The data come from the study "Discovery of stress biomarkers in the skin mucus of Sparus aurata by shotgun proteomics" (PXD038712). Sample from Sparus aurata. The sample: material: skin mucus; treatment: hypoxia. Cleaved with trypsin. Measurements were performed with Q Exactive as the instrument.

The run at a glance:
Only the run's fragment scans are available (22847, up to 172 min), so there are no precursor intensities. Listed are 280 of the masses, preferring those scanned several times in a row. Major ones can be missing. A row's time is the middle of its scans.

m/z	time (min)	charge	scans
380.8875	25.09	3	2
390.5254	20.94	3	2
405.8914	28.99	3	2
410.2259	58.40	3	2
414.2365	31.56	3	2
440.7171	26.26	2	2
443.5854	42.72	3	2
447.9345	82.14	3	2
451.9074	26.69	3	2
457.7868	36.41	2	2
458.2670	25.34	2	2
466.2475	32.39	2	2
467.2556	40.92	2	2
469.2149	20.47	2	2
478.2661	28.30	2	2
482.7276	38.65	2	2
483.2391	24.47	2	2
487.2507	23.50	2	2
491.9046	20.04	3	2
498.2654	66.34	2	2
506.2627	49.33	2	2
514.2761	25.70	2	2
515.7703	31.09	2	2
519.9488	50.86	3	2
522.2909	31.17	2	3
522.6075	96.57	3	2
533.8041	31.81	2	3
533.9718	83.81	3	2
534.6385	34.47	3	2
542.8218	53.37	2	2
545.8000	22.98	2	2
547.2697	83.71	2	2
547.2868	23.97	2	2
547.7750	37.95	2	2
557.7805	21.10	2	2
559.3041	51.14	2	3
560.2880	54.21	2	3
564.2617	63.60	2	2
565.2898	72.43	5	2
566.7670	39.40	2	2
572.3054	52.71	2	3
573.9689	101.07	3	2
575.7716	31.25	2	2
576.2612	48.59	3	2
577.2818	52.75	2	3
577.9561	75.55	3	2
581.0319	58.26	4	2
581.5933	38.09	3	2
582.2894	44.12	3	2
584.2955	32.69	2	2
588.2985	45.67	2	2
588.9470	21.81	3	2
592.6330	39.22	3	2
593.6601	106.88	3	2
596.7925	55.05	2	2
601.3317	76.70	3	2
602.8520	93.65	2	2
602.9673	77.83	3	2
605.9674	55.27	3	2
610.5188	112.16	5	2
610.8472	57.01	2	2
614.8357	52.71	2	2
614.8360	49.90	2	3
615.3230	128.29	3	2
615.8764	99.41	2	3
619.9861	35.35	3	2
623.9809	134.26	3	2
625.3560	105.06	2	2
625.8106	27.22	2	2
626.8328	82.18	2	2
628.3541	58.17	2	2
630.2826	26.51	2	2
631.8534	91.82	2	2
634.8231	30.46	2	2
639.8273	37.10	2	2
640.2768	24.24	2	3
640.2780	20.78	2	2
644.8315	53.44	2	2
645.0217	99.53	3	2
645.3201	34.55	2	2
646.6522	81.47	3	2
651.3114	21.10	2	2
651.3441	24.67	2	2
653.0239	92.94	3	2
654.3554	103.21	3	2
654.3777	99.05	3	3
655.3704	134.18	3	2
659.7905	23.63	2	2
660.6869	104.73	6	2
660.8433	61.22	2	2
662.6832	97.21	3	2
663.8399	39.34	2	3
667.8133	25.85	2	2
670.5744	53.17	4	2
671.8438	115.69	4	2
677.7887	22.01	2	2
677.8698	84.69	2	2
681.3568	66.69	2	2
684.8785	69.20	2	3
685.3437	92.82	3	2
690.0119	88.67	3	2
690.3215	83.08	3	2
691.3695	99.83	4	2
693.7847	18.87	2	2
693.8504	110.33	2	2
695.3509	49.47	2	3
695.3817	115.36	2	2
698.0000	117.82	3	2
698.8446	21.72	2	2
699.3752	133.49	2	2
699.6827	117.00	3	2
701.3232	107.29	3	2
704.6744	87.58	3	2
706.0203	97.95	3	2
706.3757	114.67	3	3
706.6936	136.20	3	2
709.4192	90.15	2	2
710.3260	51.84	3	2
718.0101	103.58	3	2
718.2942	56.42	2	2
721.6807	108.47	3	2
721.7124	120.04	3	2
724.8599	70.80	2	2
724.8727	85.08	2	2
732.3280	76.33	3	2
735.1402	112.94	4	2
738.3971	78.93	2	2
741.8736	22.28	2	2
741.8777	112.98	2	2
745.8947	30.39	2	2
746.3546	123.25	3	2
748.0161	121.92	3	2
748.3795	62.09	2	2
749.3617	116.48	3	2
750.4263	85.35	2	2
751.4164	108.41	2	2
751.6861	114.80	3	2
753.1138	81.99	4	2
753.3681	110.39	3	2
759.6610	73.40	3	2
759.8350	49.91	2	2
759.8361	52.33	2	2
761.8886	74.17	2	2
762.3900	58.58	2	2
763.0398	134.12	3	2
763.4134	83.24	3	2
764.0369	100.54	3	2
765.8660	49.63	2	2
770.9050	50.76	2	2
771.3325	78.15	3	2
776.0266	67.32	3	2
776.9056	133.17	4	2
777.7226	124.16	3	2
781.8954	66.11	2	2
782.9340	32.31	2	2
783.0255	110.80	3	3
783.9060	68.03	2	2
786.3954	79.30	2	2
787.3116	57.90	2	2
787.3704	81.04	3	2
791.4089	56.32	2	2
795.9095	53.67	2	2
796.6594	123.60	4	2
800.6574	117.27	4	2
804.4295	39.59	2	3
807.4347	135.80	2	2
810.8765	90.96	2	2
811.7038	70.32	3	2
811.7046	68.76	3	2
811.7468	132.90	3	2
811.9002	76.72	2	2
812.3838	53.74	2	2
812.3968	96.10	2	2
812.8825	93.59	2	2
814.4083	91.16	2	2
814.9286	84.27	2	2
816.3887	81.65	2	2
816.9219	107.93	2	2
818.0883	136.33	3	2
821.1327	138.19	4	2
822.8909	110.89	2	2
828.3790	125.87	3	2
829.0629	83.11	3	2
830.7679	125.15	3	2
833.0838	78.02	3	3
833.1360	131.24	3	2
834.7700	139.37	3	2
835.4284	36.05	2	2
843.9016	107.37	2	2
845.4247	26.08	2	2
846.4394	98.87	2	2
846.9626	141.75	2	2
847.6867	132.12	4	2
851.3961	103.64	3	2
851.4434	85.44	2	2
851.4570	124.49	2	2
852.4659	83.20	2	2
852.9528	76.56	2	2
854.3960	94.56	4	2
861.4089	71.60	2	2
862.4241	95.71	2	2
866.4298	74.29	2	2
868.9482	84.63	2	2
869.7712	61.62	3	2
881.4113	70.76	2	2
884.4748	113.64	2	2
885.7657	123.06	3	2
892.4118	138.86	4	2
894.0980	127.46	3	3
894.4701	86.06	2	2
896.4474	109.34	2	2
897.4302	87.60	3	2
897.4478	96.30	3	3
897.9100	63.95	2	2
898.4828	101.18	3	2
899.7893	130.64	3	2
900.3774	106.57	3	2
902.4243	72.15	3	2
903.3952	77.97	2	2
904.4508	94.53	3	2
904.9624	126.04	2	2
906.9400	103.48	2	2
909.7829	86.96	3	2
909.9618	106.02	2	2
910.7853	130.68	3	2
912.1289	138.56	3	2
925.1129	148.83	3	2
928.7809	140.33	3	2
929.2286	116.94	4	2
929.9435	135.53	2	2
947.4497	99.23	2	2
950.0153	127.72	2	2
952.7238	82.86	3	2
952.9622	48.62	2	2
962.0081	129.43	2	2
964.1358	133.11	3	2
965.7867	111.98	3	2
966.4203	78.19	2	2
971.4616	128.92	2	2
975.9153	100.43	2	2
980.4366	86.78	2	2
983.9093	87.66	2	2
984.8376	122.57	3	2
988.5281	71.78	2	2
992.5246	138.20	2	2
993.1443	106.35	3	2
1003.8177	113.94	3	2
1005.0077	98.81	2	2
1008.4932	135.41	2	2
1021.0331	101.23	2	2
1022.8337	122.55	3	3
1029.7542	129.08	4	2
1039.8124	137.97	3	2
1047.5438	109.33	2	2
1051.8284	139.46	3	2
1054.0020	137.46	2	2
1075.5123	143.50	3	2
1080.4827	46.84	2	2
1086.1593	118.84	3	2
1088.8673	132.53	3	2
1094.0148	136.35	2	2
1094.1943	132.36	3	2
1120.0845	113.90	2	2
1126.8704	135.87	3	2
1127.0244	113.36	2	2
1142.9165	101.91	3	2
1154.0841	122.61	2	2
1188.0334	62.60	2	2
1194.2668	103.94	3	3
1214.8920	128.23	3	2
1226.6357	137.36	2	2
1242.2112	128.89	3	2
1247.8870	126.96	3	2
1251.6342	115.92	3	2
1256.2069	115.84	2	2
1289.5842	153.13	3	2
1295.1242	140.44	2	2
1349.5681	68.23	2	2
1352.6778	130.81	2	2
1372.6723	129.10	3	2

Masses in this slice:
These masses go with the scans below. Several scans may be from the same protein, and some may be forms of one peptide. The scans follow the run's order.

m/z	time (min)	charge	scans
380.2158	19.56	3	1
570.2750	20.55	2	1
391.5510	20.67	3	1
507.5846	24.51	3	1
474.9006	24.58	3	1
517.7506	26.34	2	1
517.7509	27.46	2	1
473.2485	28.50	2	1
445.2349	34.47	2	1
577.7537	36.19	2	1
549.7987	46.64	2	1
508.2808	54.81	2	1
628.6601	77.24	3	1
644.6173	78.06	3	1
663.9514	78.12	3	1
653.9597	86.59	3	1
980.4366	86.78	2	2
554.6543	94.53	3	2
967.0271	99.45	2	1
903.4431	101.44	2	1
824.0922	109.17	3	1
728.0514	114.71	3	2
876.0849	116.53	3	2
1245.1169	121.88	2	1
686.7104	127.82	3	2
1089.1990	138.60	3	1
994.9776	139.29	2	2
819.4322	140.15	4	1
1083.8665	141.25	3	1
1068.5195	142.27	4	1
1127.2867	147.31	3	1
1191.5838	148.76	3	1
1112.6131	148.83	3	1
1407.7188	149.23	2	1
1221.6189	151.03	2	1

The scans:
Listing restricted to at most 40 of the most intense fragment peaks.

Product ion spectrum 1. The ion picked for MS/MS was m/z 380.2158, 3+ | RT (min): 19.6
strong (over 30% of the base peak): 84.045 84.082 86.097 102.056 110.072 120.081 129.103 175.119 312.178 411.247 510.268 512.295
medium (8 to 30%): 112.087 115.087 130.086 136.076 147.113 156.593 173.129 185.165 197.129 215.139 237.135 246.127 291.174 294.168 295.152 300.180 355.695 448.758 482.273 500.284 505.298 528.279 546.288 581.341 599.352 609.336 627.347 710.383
Candidates, best first: {"ELREVTVHR": 0.99}
Peak labels:
| m/z | ion |
|---|---|
| 175.119 | y1 |
| 312.178 | y2 |
| 156.593 | y2^2+ |
| 411.247 | y3 |
| 512.295 | y4 |
| 448.758 | y7^2+ |
| 505.298 | y8^2+ |
| 528.279 | b4 |
| 627.347 | b5 |
| 294.168 | y2-H2O |
| 295.152 | y2-NH3 |
| 510.268 | b4-H2O |
| 609.336 | b5-H2O |
| 710.383 | b6-H2O |
| 355.695 | b6-H2O^2+ |
| 102.056 | a1 |
| 215.139 | a2 |
| 500.284 | a4 |
| 599.352 | a5 |
| 237.135 | internal-VH |
| 84.045 | imm E-H2O |
| 86.097 | imm L/I |
| 110.072 | imm H |
| 112.087 | imm R-NH3 |

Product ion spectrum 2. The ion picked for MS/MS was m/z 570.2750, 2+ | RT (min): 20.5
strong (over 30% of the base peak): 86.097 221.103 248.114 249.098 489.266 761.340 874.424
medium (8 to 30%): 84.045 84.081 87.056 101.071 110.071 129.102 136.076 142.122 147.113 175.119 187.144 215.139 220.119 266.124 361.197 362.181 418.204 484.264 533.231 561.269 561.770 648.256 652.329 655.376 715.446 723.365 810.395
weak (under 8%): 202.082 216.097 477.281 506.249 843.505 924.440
Candidates, best first: {"QHLLDDNER": 0.99}
Peak labels:
| m/z | ion |
|---|---|
| 175.119 | y1 |
| 418.204 | y3 |
| 533.231 | y4 |
| 648.256 | y5 |
| 761.340 | y6 |
| 874.424 | y7 |
| 506.249 | y8^2+ |
| 266.124 | b2 |
| 248.114 | b2-H2O |
| 249.098 | b2-NH3 |
| 361.197 | b3-H2O |
| 362.181 | b3-NH3 |
| 101.071 | a1 |
| 561.269 | parent-H2O^2+ |
| 84.045 | imm E-H2O |
| 86.097 | imm L/I |
| 87.056 | imm N |
| 110.071 | imm H |
Looks chimeric with: LTNSAYPSASK (2+, m/z 569.79): y1 147.113, b2 215.139, y5 489.266, y6 652.329, y7 723.365, y8 810.395, y9 924.440

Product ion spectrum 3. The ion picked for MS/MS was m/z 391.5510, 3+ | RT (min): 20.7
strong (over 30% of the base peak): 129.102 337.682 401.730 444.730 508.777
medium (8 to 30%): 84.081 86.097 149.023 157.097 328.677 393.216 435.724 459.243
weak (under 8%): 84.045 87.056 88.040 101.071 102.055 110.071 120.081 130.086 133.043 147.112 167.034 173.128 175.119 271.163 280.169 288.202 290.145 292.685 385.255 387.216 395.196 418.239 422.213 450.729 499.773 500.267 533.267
Candidates, best first: {"GVVDIRDRDK": 0.99}
Peak labels:
| m/z | ion |
|---|---|
| 147.112 | y1 |
| 418.239 | y3 |
| 533.267 | y4 |
| 401.730 | y6^2+ |
| 459.243 | y7^2+ |
| 508.777 | y8^2+ |
| 157.097 | b2 |
| 130.086 | y1-NH3 |
| 393.216 | y6-NH3^2+ |
| 450.729 | y7-NH3^2+ |
| 499.773 | y8-H2O^2+ |
| 500.267 | y8-NH3^2+ |
| 129.102 | a2 |
| 84.081 | imm K-NH3 |
| 86.097 | imm L/I |
| 88.040 | imm D |

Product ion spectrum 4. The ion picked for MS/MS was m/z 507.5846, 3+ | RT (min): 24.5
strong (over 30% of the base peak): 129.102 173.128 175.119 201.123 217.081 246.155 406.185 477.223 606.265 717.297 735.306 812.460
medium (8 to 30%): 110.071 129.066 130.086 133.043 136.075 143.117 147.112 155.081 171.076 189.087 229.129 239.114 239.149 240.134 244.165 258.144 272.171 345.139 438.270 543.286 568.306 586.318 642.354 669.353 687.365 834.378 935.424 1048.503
Candidates, best first: {"TDQKLTVEEAC[Carbamidomethyl]AR": 0.99}
Peak labels:
| m/z | ion |
|---|---|
| 175.119 | y1 |
| 246.155 | y2 |
| 406.185 | y3 |
| 477.223 | y4 |
| 239.114 | y4^2+ |
| 606.265 | y5 |
| 735.306 | y6 |
| 834.378 | y7 |
| 935.424 | y8 |
| 1048.503 | y9 |
| 217.081 | b2 |
| 345.139 | b3 |
| 586.318 | b5 |
| 687.365 | b6 |
| 229.129 | y2-NH3 |
| 717.297 | y6-H2O |
| 568.306 | b5-H2O |
| 669.353 | b6-H2O |
| 189.087 | a2 |
| 173.128 | internal-TV-CO |
| 201.123 | internal-TV |
| 133.043 | imm C(cam) |

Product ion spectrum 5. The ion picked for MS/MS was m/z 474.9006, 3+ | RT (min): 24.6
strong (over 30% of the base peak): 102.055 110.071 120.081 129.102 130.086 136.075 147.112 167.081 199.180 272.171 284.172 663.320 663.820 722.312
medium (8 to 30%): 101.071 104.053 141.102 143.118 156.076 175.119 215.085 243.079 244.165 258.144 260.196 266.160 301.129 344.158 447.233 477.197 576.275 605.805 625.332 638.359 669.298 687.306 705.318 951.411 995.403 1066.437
Candidates, best first: {"PDTERDASYGALK": 0.90}
Peak labels:
| m/z | ion |
|---|---|
| 147.112 | y1 |
| 260.196 | y2 |
| 605.805 | y11^2+ |
| 663.320 | y12^2+ |
| 129.102 | y1-H2O |
| 130.086 | y1-NH3 |
| 102.055 | imm E |
| 136.075 | imm Y |
| 663.820 | y12^2+ M+1 |

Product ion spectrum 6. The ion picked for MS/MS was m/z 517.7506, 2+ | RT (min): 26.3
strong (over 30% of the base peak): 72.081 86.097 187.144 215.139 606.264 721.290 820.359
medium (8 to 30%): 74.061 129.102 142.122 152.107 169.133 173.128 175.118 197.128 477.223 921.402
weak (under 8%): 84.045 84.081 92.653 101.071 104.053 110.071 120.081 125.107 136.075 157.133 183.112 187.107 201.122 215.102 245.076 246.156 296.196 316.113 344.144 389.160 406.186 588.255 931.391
Candidates, best first: {"LTVDEAC[Carbamidomethyl]AR": 0.99}
Peak labels:
| m/z | ion |
|---|---|
| 175.118 | y1 |
| 246.156 | y2 |
| 406.186 | y3 |
| 477.223 | y4 |
| 606.264 | y5 |
| 721.290 | y6 |
| 820.359 | y7 |
| 921.402 | y8 |
| 215.139 | b2 |
| 389.160 | y3-NH3 |
| 588.255 | y5-H2O |
| 197.128 | b2-H2O |
| 296.196 | b3-H2O |
| 187.144 | a2 |
| 173.128 | internal-TV-CO |
| 183.112 | internal-TV-H2O |
| 187.107 | internal-VD-CO |
| 201.122 | internal-TV |
| 215.102 | internal-VD |
| 245.076 | internal-DE |
| 316.113 | internal-DEA |
| 344.144 | internal-VDE |
| 72.081 | imm V |
| 74.061 | imm T |
| 84.045 | imm E-H2O |
| 86.097 | imm L/I |

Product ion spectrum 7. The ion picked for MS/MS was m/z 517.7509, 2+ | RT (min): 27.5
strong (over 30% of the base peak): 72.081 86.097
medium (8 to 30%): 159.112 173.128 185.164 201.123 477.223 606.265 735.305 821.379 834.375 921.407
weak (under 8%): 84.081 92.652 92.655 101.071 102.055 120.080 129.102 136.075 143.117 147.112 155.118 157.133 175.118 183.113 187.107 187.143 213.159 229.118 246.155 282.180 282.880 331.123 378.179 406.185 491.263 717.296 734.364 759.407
Candidates, best first: {"LSVEEAC[Carbamidomethyl]AR": 0.99}
Peak labels:
| m/z | ion |
|---|---|
| 175.118 | y1 |
| 246.155 | y2 |
| 406.185 | y3 |
| 477.223 | y4 |
| 606.265 | y5 |
| 735.305 | y6 |
| 834.375 | y7 |
| 921.407 | y8 |
| 201.123 | b2 |
| 717.296 | y6-H2O |
| 183.113 | b2-H2O |
| 282.180 | b3-H2O |
| 173.128 | a2 |
| 159.112 | internal-SV-CO |
| 187.107 | internal-SV |
| 229.118 | internal-VE |
| 72.081 | imm V |
| 86.097 | imm L/I |
| 102.055 | imm E |

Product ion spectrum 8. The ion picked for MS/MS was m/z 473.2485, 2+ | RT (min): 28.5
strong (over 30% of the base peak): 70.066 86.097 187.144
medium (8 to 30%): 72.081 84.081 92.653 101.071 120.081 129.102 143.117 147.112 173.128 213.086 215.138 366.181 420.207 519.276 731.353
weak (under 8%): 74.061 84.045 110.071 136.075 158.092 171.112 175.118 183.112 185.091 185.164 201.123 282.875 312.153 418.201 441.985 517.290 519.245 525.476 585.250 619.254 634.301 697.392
Candidates, best first: {"TIPDVSADK": 0.99}
Peak labels:
| m/z | ion |
|---|---|
| 147.112 | y1 |
| 420.207 | y4 |
| 519.276 | y5 |
| 634.301 | y6 |
| 731.353 | y7 |
| 366.181 | y7^2+ |
| 215.138 | b2 |
| 129.102 | y1-H2O |
| 74.061 | a1 |
| 187.144 | a2 |
| 185.091 | internal-PD-CO |
| 213.086 | internal-PD |
| 312.153 | internal-PDV |
| 585.250 | internal-PDVSAD |
| 70.066 | imm P |
| 72.081 | imm V |
| 84.081 | imm K-NH3 |
| 86.097 | imm L/I |

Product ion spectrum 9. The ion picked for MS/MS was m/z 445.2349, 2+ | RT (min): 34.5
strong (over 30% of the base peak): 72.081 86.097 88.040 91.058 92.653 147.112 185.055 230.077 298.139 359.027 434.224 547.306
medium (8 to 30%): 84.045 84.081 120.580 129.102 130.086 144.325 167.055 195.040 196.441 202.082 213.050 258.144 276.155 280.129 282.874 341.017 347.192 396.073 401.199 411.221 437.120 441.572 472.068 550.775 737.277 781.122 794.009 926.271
Candidates, best first: {"DNLLSAEK": 0.99}
Peak labels:
| m/z | ion |
|---|---|
| 147.112 | y1 |
| 276.155 | y2 |
| 347.192 | y3 |
| 434.224 | y4 |
| 547.306 | y5 |
| 230.077 | b2 |
| 129.102 | y1-H2O |
| 130.086 | y1-NH3 |
| 258.144 | y2-H2O |
| 213.050 | b2-NH3 |
| 88.040 | a1 |
| 202.082 | a2 |
| 84.045 | imm E-H2O |
| 84.081 | imm K-NH3 |
| 86.097 | imm L/I |

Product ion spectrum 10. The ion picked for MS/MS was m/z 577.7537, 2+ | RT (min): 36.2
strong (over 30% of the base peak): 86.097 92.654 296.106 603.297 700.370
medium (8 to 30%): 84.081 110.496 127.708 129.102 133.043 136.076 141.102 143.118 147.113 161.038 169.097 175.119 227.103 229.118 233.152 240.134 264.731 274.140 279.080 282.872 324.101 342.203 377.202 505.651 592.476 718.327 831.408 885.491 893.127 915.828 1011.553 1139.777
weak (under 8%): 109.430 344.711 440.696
Candidates, best first: {"C[Carbamidomethyl]YLDPETEK": 0.99}
Peak labels:
| m/z | ion |
|---|---|
| 147.113 | y1 |
| 377.202 | y3 |
| 603.297 | y5 |
| 718.327 | y6 |
| 831.408 | y7 |
| 324.101 | b2 |
| 129.102 | y1-H2O |
| 133.043 | a1 |
| 296.106 | a2 |
| 227.103 | internal-PE |
| 229.118 | internal-LD |
| 84.081 | imm K-NH3 |
| 86.097 | imm L/I |
| 136.076 | imm Y |

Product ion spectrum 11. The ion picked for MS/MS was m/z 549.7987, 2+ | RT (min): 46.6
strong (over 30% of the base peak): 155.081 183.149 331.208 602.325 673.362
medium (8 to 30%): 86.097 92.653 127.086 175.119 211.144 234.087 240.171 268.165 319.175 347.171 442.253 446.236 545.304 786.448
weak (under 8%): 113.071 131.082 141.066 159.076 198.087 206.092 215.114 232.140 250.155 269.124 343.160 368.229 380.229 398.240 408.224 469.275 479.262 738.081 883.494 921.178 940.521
Candidates, best first: {"GTGPIAGVDVGR": 0.99}
Peak labels:
| m/z | ion |
|---|---|
| 175.119 | y1 |
| 232.140 | y2 |
| 331.208 | y3 |
| 446.236 | y4 |
| 545.304 | y5 |
| 602.325 | y6 |
| 673.362 | y7 |
| 786.448 | y8 |
| 883.494 | y9 |
| 442.253 | y9^2+ |
| 940.521 | y10 |
| 159.076 | b2 |
| 215.114 | y2-NH3 |
| 141.066 | b2-H2O |
| 198.087 | b3-H2O |
| 408.224 | b5-H2O |
| 479.262 | b6-H2O |
| 131.082 | a2 |
| 127.086 | internal-GP-CO |
| 155.081 | internal-GP |
| 183.149 | internal-PI-CO |
| 211.144 | internal-PI |
| 268.165 | internal-GPI |
| 343.160 | internal-AGVD |
| 86.097 | imm L/I |

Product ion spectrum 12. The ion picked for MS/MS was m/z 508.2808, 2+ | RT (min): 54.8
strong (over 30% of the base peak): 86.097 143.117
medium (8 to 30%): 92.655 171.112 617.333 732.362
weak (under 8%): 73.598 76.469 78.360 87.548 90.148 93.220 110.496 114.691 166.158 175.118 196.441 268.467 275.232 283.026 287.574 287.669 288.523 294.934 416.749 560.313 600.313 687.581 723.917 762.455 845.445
Candidates, best first: {"GLIDGTNGLR": 0.99}
Peak labels:
| m/z | ion |
|---|---|
| 175.118 | y1 |
| 560.313 | y5 |
| 617.333 | y6 |
| 732.362 | y7 |
| 845.445 | y8 |
| 171.112 | b2 |
| 600.313 | y6-NH3 |
| 143.117 | a2 |
| 86.097 | imm L/I |

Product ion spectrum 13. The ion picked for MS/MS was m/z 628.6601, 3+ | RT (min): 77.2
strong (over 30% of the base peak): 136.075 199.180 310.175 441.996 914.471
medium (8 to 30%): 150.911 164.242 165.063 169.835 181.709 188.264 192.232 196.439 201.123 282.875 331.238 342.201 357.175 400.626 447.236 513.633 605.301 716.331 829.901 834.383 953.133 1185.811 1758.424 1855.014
Candidates, best first: {"LLDLQSYHPQLEHYK": 0.90}
Peak labels:
| m/z | ion |
|---|---|
| 310.175 | y2 |
| 447.236 | y3 |
| 914.471 | y7 |
| 342.201 | b3 |
| 199.180 | a2 |
| 357.175 | internal-DLQ |
| 605.301 | internal-PQLEH |
| 136.075 | imm Y |

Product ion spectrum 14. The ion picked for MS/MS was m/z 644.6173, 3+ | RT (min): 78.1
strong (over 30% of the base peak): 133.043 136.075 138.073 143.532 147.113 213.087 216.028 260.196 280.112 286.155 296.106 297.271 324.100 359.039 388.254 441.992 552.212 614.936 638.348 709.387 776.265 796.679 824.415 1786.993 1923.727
Candidates, best first: {"C[Carbamidomethyl]YLDPDTENDASYGALK": 0.99}
Peak labels:
| m/z | ion |
|---|---|
| 147.113 | y1 |
| 260.196 | y2 |
| 388.254 | y4 |
| 638.348 | y6 |
| 709.387 | y7 |
| 824.415 | y8 |
| 324.100 | b2 |
| 552.212 | b4 |
| 133.043 | a1 |
| 296.106 | a2 |
| 213.087 | internal-DP |
| 136.075 | imm Y |

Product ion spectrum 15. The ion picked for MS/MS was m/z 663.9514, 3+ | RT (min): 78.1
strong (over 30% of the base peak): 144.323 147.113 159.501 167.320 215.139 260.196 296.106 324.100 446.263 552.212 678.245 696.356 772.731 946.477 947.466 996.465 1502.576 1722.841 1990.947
Candidates, best first: {"C[Carbamidomethyl]YLDPDTENDASYGELK": 0.90}
Peak labels:
| m/z | ion |
|---|---|
| 147.113 | y1 |
| 260.196 | y2 |
| 446.263 | y4 |
| 696.356 | y6 |
| 996.465 | y9 |
| 324.100 | b2 |
| 552.212 | b4 |
| 296.106 | a2 |

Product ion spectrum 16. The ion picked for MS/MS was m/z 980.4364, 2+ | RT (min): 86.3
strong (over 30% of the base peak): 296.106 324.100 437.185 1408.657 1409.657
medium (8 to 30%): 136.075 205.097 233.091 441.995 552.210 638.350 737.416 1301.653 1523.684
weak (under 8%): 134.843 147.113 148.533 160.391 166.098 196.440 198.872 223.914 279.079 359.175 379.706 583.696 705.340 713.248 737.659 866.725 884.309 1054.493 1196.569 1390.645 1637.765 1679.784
Candidates, best first: {"C[Carbamidomethyl]YLDPDTENDVSYGALK": 0.90}
Peak labels:
| m/z | ion |
|---|---|
| 147.113 | y1 |
| 638.350 | y6 |
| 737.416 | y7 |
| 1196.569 | y11 |
| 1408.657 | y13 |
| 1523.684 | y14 |
| 324.100 | b2 |
| 437.185 | b3 |
| 552.210 | b4 |
| 1390.645 | y13-H2O |
| 296.106 | a2 |
| 136.075 | imm Y |
| 1409.657 | y13 M+1 |

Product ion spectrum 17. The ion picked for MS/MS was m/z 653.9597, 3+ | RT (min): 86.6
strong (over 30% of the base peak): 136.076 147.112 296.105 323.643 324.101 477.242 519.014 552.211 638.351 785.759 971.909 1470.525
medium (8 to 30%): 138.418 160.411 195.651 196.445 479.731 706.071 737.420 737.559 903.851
The same neutral mass as scan 16, at another charge and at about the same time. The peaks in common include scan 16's b2, b4, y1, y6 and y7.
Candidates, best first: {"C[Carbamidomethyl]YLDPDTENDVSYGALK": 0.90}
Peak labels:
| m/z | ion |
|---|---|
| 147.112 | y1 |
| 638.351 | y6 |
| 737.420 | y7 |
| 324.101 | b2 |
| 552.211 | b4 |
| 296.105 | a2 |
| 136.076 | imm Y |

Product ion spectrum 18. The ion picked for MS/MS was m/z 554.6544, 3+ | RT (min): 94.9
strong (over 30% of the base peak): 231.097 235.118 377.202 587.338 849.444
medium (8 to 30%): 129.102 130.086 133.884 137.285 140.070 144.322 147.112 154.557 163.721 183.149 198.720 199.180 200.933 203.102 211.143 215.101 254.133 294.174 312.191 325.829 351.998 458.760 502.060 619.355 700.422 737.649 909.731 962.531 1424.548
Candidates, best first: {"TEPHTGLLLLPITEK": 0.90}
Peak labels:
| m/z | ion |
|---|---|
| 147.112 | y1 |
| 377.202 | y3 |
| 587.338 | y5 |
| 294.174 | y5^2+ |
| 700.422 | y6 |
| 231.097 | b2 |
| 849.444 | b8 |
| 962.531 | b9 |
| 129.102 | y1-H2O |
| 130.086 | y1-NH3 |
| 203.102 | a2 |
| 183.149 | internal-LP-CO |
| 211.143 | internal-LP |
| 235.118 | internal-PH |
| 312.191 | internal-PIT |
| 619.355 | internal-PHTGLL |

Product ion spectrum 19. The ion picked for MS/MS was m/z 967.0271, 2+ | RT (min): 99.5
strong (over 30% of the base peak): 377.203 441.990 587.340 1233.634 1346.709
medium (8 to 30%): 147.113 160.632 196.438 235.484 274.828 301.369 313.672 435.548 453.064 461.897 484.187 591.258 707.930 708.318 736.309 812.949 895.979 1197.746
Candidates, best first: {"C[Pyro-carbamidomethyl]KTEPHTGLLLLPITEK": 0.35}
Peak labels:
| m/z | ion |
|---|---|
| 147.113 | y1 |
| 377.203 | y3 |
| 587.340 | y5 |
| 1197.746 | y11 |
| 736.309 | b6 |
| 1233.634 | b11 |
| 1346.709 | b12 |
| 484.187 | b4-H2O |
| 708.318 | a6 |

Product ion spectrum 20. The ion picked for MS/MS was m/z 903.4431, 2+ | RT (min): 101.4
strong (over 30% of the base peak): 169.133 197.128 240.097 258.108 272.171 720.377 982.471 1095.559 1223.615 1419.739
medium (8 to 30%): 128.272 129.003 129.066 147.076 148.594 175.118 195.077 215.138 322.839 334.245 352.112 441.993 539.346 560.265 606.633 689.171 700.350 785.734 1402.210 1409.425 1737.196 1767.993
Candidates, best first: {"EQEPVGAIFDTETLEK": 0.90}
Peak labels:
| m/z | ion |
|---|---|
| 720.377 | y6 |
| 982.471 | y8 |
| 1095.559 | y9 |
| 1223.615 | y11 |
| 1419.739 | y13 |
| 258.108 | b2 |
| 240.097 | b2-H2O |
| 129.066 | internal-GA |
| 169.133 | internal-PV-CO |
| 197.128 | internal-PV |
| 215.138 | internal-TL |

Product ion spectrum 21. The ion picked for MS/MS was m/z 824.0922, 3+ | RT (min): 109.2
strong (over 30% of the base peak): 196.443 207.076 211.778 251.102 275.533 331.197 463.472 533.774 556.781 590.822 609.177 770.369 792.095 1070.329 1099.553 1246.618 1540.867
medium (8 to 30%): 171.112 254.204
Candidates, best first: {"C[Carbamidomethyl]KTEAHTGLLLFPTNEVLDPSK": 0.60}
Peak labels:
| m/z | ion |
|---|---|
| 331.197 | y3 |
| 1099.553 | y10 |
| 1246.618 | y11 |

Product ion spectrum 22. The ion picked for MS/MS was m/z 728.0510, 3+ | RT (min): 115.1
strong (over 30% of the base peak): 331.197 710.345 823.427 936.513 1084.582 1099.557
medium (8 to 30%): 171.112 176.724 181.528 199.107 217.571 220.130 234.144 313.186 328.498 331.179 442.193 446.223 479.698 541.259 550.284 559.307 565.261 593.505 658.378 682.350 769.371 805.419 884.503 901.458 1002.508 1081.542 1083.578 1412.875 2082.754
Candidates, best first: {"TEAHTGLLLFPTNEVLDPSK": 0.99}
Peak labels:
| m/z | ion |
|---|---|
| 234.144 | y2 |
| 331.197 | y3 |
| 446.223 | y4 |
| 559.307 | y5 |
| 658.378 | y6 |
| 901.458 | y8 |
| 1002.508 | y9 |
| 1099.557 | y10 |
| 550.284 | y10^2+ |
| 710.345 | b7 |
| 823.427 | b8 |
| 936.513 | b9 |
| 1083.578 | b10 |
| 313.186 | y3-H2O |
| 1081.542 | y10-H2O |
| 805.419 | b8-H2O |
| 682.350 | a7 |
| 171.112 | internal-GL |
| 199.107 | internal-PT |
| 442.193 | internal-PTNE |
| 541.259 | internal-PTNEV |

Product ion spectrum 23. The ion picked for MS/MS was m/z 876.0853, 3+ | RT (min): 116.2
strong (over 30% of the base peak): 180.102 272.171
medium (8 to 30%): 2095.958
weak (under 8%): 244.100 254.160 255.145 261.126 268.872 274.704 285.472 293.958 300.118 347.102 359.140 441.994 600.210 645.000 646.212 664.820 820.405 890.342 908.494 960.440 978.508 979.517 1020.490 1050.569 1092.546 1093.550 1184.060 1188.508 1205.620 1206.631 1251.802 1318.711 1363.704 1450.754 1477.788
Candidates, best first: {"IM[Oxidation]PSDC[Carbamidomethyl]ADMLLNAQAATGHIIDPR": 0.85}
Peak labels:
| m/z | ion |
|---|---|
| 272.171 | y2 |
| 908.494 | y8 |
| 1050.569 | y10 |
| 1363.704 | y13 |
| 261.126 | b2 |
| 254.160 | y2-H2O |
| 255.145 | y2-NH3 |
| 300.118 | internal-PSD |
| 347.102 | internal-DC[Carbamidomethyl]A |
| 646.212 | internal-PSDC[Carbamidomethyl]AD |

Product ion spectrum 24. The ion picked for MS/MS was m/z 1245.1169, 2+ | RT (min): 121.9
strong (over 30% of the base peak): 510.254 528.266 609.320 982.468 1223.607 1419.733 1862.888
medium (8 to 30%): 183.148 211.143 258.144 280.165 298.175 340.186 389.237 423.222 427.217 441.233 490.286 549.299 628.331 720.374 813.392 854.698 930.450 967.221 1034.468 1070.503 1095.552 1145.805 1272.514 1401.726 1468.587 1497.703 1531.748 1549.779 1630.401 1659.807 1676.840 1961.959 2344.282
Compared with scan 20, the neutral mass is about 683.35 Da heavier. Shared peaks include scan 20's y6, y8, y9, y11 and y13.
Candidates, best first: {"SPIETVGEQEPVGAIFDTETLEK": 0.99}
Peak labels:
| m/z | ion |
|---|---|
| 389.237 | y3 |
| 490.286 | y4 |
| 720.374 | y6 |
| 982.468 | y8 |
| 1095.552 | y9 |
| 1223.607 | y11 |
| 1419.733 | y13 |
| 1676.840 | y15 |
| 1862.888 | y17 |
| 1961.959 | y18 |
| 298.175 | b3 |
| 427.217 | b4 |
| 528.266 | b5 |
| 813.392 | b8 |
| 1070.503 | b10 |
| 258.144 | y2-H2O |
| 1401.726 | y13-H2O |
| 1531.748 | y14-NH3 |
| 1659.807 | y15-NH3 |
| 280.165 | b3-H2O |
| 510.254 | b5-H2O |
| 609.320 | b6-H2O |
| 183.148 | internal-PI-CO |
| 211.143 | internal-PI |
| 340.186 | internal-PIE |
| 441.233 | internal-PIET |

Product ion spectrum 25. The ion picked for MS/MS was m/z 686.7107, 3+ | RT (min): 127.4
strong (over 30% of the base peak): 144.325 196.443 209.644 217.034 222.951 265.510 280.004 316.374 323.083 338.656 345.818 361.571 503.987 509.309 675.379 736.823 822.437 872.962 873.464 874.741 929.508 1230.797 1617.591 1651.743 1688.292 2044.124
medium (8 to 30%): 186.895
Candidates, best first: {"ISITEALDRGLVDSITAQR": 0.60}
Peak labels:
| m/z | ion |
|---|---|
| 675.379 | y6 |
| 822.437 | y15^2+ |
| 872.962 | y16^2+ |
| 929.508 | y17^2+ |
| 873.464 | y16^2+ M+1 |

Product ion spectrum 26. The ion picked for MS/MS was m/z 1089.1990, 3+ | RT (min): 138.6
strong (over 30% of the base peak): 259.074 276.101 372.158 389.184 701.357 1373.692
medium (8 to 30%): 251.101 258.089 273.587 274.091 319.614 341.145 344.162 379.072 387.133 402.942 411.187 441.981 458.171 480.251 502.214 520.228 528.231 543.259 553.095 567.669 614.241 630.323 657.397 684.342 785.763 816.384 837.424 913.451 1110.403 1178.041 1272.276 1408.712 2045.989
Candidates, best first: {"QM[Oxidation]LMPQDSADLLLDAQAATGHIIDPTNNQK": 0.60}
Peak labels:
| m/z | ion |
|---|---|
| 701.357 | y6 |
| 816.384 | y7 |
| 1408.712 | y13 |
| 1373.692 | y26^2+ |
| 276.101 | b2 |
| 389.184 | b3 |
| 520.228 | b4 |
| 258.089 | b2-H2O |
| 259.074 | b2-NH3 |
| 372.158 | b3-NH3 |
| 502.214 | b4-H2O |
| 341.145 | internal-PQD |
| 614.241 | internal-PQDSAD |

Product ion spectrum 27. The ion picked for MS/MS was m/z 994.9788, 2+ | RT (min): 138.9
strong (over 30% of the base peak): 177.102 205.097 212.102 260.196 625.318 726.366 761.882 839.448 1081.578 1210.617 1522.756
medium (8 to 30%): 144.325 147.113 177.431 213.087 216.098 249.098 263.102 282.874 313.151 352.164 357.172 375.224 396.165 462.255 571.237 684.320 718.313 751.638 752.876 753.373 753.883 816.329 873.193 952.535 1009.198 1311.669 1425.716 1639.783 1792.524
Candidates, best first: {"GFFDPNTEEILTYSDLK": 0.99}
Peak labels:
| m/z | ion |
|---|---|
| 147.113 | y1 |
| 260.196 | y2 |
| 375.224 | y3 |
| 462.255 | y4 |
| 625.318 | y5 |
| 726.366 | y6 |
| 839.448 | y7 |
| 952.535 | y8 |
| 1081.578 | y9 |
| 1210.617 | y10 |
| 1311.669 | y11 |
| 1425.716 | y12 |
| 1522.756 | y13 |
| 761.882 | y13^2+ |
| 205.097 | b2 |
| 352.164 | b3 |
| 752.876 | y13-H2O^2+ |
| 753.373 | y13-NH3^2+ |
| 177.102 | a2 |
| 212.102 | internal-PN |
| 213.087 | internal-DP |
| 216.098 | internal-NT |
| 263.102 | internal-FD |
| 313.151 | internal-PNT |
| 571.237 | internal-PNTEE |
| 684.320 | internal-PNTEEI |

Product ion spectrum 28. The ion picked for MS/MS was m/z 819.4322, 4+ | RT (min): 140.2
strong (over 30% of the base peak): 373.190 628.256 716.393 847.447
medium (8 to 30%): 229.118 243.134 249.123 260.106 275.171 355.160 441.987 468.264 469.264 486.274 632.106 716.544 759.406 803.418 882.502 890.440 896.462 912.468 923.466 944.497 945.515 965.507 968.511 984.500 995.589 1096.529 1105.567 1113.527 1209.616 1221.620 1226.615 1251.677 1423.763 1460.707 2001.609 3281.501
Candidates, best first: {"QMLLPEQSADLLLEAQAATGHIIDPKTDQK": 0.90}
Peak labels:
| m/z | ion |
|---|---|
| 275.171 | y2 |
| 716.393 | y6 |
| 944.497 | y8 |
| 1251.677 | y11 |
| 1423.763 | y13 |
| 847.447 | y16^2+ |
| 968.511 | y18^2+ |
| 260.106 | b2 |
| 373.190 | b3 |
| 486.274 | b4 |
| 1113.527 | b10 |
| 1226.615 | b11 |
| 803.418 | y15-NH3^2+ |
| 1209.616 | y23-NH3^2+ |
| 468.264 | b4-H2O |
| 229.118 | internal-DL |
| 243.134 | internal-LE |
| 355.160 | internal-PEQ |
| 628.256 | internal-PEQSAD |

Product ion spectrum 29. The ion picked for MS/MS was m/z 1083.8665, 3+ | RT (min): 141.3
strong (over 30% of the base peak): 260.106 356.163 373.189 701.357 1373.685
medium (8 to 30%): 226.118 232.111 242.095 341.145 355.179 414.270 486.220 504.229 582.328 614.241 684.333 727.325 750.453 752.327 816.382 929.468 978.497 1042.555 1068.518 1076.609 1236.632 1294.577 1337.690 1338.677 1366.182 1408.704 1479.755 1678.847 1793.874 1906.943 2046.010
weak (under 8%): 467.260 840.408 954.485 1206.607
Candidates, best first: {"QMLMPQDSADLLLDAQAATGHIIDPTNNQK": 0.90}
Peak labels:
| m/z | ion |
|---|---|
| 701.357 | y6 |
| 816.382 | y7 |
| 929.468 | y8 |
| 1042.555 | y9 |
| 1236.632 | y11 |
| 1337.690 | y12 |
| 1408.704 | y13 |
| 1479.755 | y14 |
| 1678.847 | y16 |
| 1793.874 | y17 |
| 1906.943 | y18 |
| 1373.685 | y26^2+ |
| 260.106 | b2 |
| 373.189 | b3 |
| 504.229 | b4 |
| 684.333 | y6-NH3 |
| 242.095 | b2-H2O |
| 355.179 | b3-H2O |
| 356.163 | b3-NH3 |
| 486.220 | b4-H2O |
| 232.111 | a2 |
| 226.118 | internal-PQ |
| 341.145 | internal-PQD |
| 614.241 | internal-PQDSAD |

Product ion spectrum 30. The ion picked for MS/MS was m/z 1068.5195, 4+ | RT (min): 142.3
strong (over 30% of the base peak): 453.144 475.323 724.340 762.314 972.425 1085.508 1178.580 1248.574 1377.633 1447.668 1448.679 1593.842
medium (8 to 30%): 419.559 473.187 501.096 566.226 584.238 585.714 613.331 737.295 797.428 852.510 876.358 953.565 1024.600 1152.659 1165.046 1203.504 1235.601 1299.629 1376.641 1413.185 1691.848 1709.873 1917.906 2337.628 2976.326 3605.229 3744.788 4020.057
Candidates, best first: {"DRDLIDEDLYQALNQNPEC[Carbamidomethyl]FLDPDTQQATTYISLKK": 0.90}
Peak labels:
| m/z | ion |
|---|---|
| 475.323 | y4 |
| 852.510 | y7 |
| 953.565 | y8 |
| 1024.600 | y9 |
| 1152.659 | y10 |
| 1593.842 | y14 |
| 797.428 | y14^2+ |
| 613.331 | b5 |
| 972.425 | b8 |
| 1085.508 | b9 |
| 1248.574 | b10 |
| 1376.641 | b11 |
| 1447.668 | b12 |
| 724.340 | b12^2+ |
| 1691.848 | y15-NH3 |
| 473.187 | internal-IDED |
| 762.314 | internal-PEC[Carbamidomethyl]FLD |
| 1377.633 | b11 M+1 |
| 1448.679 | b12 M+1 |

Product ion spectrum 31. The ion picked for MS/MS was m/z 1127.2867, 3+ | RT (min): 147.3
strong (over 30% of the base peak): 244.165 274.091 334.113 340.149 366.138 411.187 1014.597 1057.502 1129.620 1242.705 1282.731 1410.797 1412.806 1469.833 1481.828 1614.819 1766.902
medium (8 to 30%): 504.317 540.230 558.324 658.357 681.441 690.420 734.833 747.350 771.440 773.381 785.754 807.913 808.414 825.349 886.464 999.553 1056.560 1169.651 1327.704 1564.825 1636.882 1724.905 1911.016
Candidates, best first: {"GLIDETTGLRLLQAQDSVGGILDPNLSVFLPK": 0.90}
Peak labels:
| m/z | ion |
|---|---|
| 244.165 | y2 |
| 504.317 | y4 |
| 690.420 | y6 |
| 1014.597 | y9 |
| 1129.620 | y10 |
| 1242.705 | y11 |
| 1412.806 | y13 |
| 1469.833 | y14 |
| 1056.560 | b10 |
| 1169.651 | b11 |
| 1282.731 | b12 |
| 1410.797 | b13 |
| 1481.828 | b14 |
| 1724.905 | b16 |
| 1911.016 | b18 |
| 658.357 | internal-PNLSVF |

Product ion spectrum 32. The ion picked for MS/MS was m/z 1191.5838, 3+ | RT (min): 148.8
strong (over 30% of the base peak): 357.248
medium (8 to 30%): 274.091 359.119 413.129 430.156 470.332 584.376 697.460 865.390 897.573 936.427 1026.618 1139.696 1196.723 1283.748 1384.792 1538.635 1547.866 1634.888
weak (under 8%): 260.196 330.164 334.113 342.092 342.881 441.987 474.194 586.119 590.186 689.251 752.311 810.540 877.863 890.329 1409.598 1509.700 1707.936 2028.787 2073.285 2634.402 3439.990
Candidates, best first: {"DNEAC[Carbamidomethyl]VNSIKDYETDLASYTSGLESLLNIPIK": 0.99}
Peak labels:
| m/z | ion |
|---|---|
| 260.196 | y2 |
| 357.248 | y3 |
| 470.332 | y4 |
| 584.376 | y5 |
| 697.460 | y6 |
| 810.540 | y7 |
| 897.573 | y8 |
| 1026.618 | y9 |
| 1139.696 | y10 |
| 1196.723 | y11 |
| 1283.748 | y12 |
| 1384.792 | y13 |
| 1547.866 | y14 |
| 1634.888 | y15 |
| 359.119 | b3 |
| 430.156 | b4 |
| 590.186 | b5 |
| 689.251 | b6 |
| 890.329 | b8 |
| 1409.598 | b12 |
| 1538.635 | b13 |
| 877.863 | b15^2+ |
| 342.092 | b3-NH3 |
| 413.129 | b4-NH3 |
| 330.164 | internal-TDL |

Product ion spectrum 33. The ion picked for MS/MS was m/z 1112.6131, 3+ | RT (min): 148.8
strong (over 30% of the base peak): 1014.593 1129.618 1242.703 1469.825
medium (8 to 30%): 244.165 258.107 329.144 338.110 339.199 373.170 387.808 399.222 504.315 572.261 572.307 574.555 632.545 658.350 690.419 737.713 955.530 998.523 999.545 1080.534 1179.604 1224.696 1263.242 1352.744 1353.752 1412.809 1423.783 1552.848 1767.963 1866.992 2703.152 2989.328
Candidates, best first: {"GLIDGTN[Deamidated]GLRLLQAQESVGGILDPNLSVFLPK": 0.80}
Peak labels:
| m/z | ion |
|---|---|
| 244.165 | y2 |
| 504.315 | y4 |
| 690.419 | y6 |
| 1014.593 | y9 |
| 1129.618 | y10 |
| 1242.703 | y11 |
| 1412.809 | y13 |
| 1469.825 | y14 |
| 399.222 | b4 |
| 998.523 | b10 |
| 1224.696 | b12 |
| 1352.744 | b13 |
| 1423.783 | b14 |
| 1866.992 | b18 |
| 258.107 | internal-QE |
| 329.144 | internal-AQE |
| 373.170 | internal-ESVG |
| 658.350 | internal-PNLSVF |
| 1353.752 | b13 M+1 |

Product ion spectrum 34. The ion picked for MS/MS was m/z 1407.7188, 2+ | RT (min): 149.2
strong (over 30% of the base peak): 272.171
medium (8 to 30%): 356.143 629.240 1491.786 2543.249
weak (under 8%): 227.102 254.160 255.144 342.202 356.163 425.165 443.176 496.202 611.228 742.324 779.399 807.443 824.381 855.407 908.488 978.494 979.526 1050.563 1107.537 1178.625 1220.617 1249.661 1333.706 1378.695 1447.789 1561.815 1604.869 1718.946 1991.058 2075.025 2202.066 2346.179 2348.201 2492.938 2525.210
Candidates, best first: {"[Gln->pyro-Glu]-QMLLPEESADLLLEAQAATGHIIDPR": 0.99}
Peak labels:
| m/z | ion |
|---|---|
| 272.171 | y2 |
| 807.443 | y7 |
| 908.488 | y8 |
| 979.526 | y9 |
| 1050.563 | y10 |
| 1178.625 | y11 |
| 1249.661 | y12 |
| 1378.695 | y13 |
| 1491.786 | y14 |
| 1604.869 | y15 |
| 1991.058 | y19 |
| 2346.179 | y22 |
| 356.163 | b3 |
| 824.381 | b7 |
| 2202.066 | b21 |
| 2543.249 | b24 |
| 254.160 | y2-H2O |
| 255.144 | y2-NH3 |
| 227.102 | internal-PE |
| 342.202 | internal-DLL |
| 356.143 | internal-PEE |
| 443.176 | internal-PEES |
| 629.240 | internal-PEESAD |

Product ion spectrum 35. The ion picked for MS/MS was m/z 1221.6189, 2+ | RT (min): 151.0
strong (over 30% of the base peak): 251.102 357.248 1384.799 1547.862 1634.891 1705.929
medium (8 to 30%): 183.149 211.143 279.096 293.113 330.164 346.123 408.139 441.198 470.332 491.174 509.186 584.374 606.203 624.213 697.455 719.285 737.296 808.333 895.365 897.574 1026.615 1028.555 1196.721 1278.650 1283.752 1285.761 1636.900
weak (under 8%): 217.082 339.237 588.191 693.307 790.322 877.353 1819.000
Compared with scan 32, this peptide measures about 1130.51 Da lighter. Shared peaks include scan 32's y6, y8, y9, y11, y12, y13, y14 and y15. Shifted by that mass: scan 32's b12 to 279.096 (b2 here), b13 to 408.139 (b3 here).
Candidates, best first: {"DYETDLASYTSGLESLLNIPIK": 0.99}
Peak labels:
| m/z | ion |
|---|---|
| 357.248 | y3 |
| 470.332 | y4 |
| 584.374 | y5 |
| 697.455 | y6 |
| 897.574 | y8 |
| 1026.615 | y9 |
| 1196.721 | y11 |
| 1283.752 | y12 |
| 1384.799 | y13 |
| 1547.862 | y14 |
| 1634.891 | y15 |
| 1705.929 | y16 |
| 1819.000 | y17 |
| 279.096 | b2 |
| 408.139 | b3 |
| 509.186 | b4 |
| 624.213 | b5 |
| 737.296 | b6 |
| 808.333 | b7 |
| 895.365 | b8 |
| 339.237 | y3-H2O |
| 491.174 | b4-H2O |
| 606.203 | b5-H2O |
| 719.285 | b6-H2O |
| 790.322 | b7-H2O |
| 877.353 | b8-H2O |
| 251.102 | a2 |
| 183.149 | internal-IP-CO |
| 211.143 | internal-IP |
| 217.082 | internal-TD |
| 293.113 | internal-YE |
| 330.164 | internal-TDL |
| 346.123 | internal-ETD |

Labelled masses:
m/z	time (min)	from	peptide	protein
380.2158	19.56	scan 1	ELREVTVHR	Desmoplakin b (A0A671W225)
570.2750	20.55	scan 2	QHLLDDNER	Desmoplakin b (A0A671W225)
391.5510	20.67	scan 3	GVVDIRDRDK	Desmoplakin b (A0A671W225)
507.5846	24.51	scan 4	TDQKLTVEEAC[Carbamidomethyl]AR	Desmoplakin b (A0A671W225)
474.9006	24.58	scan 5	PDTERDASYGALK	Desmoplakin b (A0A671W225)
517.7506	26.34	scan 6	LTVDEAC[Carbamidomethyl]AR	Desmoplakin b (A0A671W225)
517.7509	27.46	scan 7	LSVEEAC[Carbamidomethyl]AR	Desmoplakin b (A0A671W225)
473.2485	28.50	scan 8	TIPDVSADK	Desmoplakin b (A0A671W225)
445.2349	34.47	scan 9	DNLLSAEK	Desmoplakin b (A0A671W225)
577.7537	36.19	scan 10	C[Carbamidomethyl]YLDPETEK	Desmoplakin b (A0A671W225)
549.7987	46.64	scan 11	GTGPIAGVDVGR	Desmoplakin b (A0A671W225)
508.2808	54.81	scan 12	GLIDGTNGLR	Desmoplakin b (A0A671W225)
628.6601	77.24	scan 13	LLDLQSYHPQLEHYK	Desmoplakin b (A0A671W225)
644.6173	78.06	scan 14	C[Carbamidomethyl]YLDPDTENDASYGALK	Desmoplakin b (A0A671W225)
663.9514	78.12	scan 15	C[Carbamidomethyl]YLDPDTENDASYGELK	Desmoplakin b (A0A671W225)
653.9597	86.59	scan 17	C[Carbamidomethyl]YLDPDTENDVSYGALK	Desmoplakin b (A0A671W225)
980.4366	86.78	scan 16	C[Carbamidomethyl]YLDPDTENDVSYGALK	Desmoplakin b (A0A671W225)
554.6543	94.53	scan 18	TEPHTGLLLLPITEK	Desmoplakin b (A0A671W225)
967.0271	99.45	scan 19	C[Pyro-carbamidomethyl]KTEPHTGLLLLPITEK (only a guess)	Desmoplakin b (A0A671W225), if the peptide is right
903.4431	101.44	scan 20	EQEPVGAIFDTETLEK	Desmoplakin b (A0A671W225)
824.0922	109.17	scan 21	C[Carbamidomethyl]KTEAHTGLLLFPTNEVLDPSK (uncertain)	Desmoplakin b (A0A671W225), if the peptide is right
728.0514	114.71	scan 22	TEAHTGLLLFPTNEVLDPSK	Desmoplakin b (A0A671W225)
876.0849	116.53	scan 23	IM[Oxidation]PSDC[Carbamidomethyl]ADMLLNAQAATGHIIDPR	Desmoplakin b (A0A671W225)
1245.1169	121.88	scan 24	SPIETVGEQEPVGAIFDTETLEK	Desmoplakin b (A0A671W225)
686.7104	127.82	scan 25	ISITEALDRGLVDSITAQR (uncertain)	Desmoplakin b (A0A671W225), if the peptide is right
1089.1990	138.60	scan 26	QM[Oxidation]LMPQDSADLLLDAQAATGHIIDPTNNQK (uncertain)	Desmoplakin b (A0A671W225), if the peptide is right
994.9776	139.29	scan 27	GFFDPNTEEILTYSDLK	Desmoplakin b (A0A671W225)
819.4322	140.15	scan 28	QMLLPEQSADLLLEAQAATGHIIDPKTDQK	Desmoplakin b (A0A671W225)
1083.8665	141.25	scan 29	QMLMPQDSADLLLDAQAATGHIIDPTNNQK	Desmoplakin b (A0A671W225)
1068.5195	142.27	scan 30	DRDLIDEDLYQALNQNPEC[Carbamidomethyl]FLDPDTQQATTYISLKK	Desmoplakin b (A0A671W225)
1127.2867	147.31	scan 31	GLIDETTGLRLLQAQDSVGGILDPNLSVFLPK	Desmoplakin b (A0A671W225)
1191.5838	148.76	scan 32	DNEAC[Carbamidomethyl]VNSIKDYETDLASYTSGLESLLNIPIK	Desmoplakin b (A0A671W225)
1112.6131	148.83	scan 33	GLIDGTN[Deamidated]GLRLLQAQESVGGILDPNLSVFLPK (uncertain)	Desmoplakin b (A0A671W225), if the peptide is right
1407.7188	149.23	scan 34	[Gln->pyro-Glu]-QMLLPEESADLLLEAQAATGHIIDPR	Desmoplakin b (A0A671W225)
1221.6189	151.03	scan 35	DYETDLASYTSGLESLLNIPIK	Desmoplakin b (A0A671W225)

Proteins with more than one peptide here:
- Scans 1, 2, 3, 4, 5, 6, 7, 8, 9, 10, 11, 12, 13, 14, 15, 16, 17, 18, 20, 22, 23, 24, 27, 28, 29, 30, 31, 32, 34 and 35: 29 peptides of Desmoplakin b (LOC115591463, A0A671W225). These scans cover residues 973-987, 1045-1076, 1347-1355, 1419-1427, 1480-1488, 1847-1878, 1901-1917, 2013-2038, 2090-2099, 2165-2179, 2391-2403, 2476-2487, 2499-2547, 2630-2646, 2772-2780, 3116-3132, 3137-3156, 3228-3257, 3501-3509, 3602-3610, 3716-3739, 3827-3862, 4001-4008, 4088-4104 and 4412-4434 of its 4676 residues. Scans 19, 21, 25, 26 and 33 may belong here too.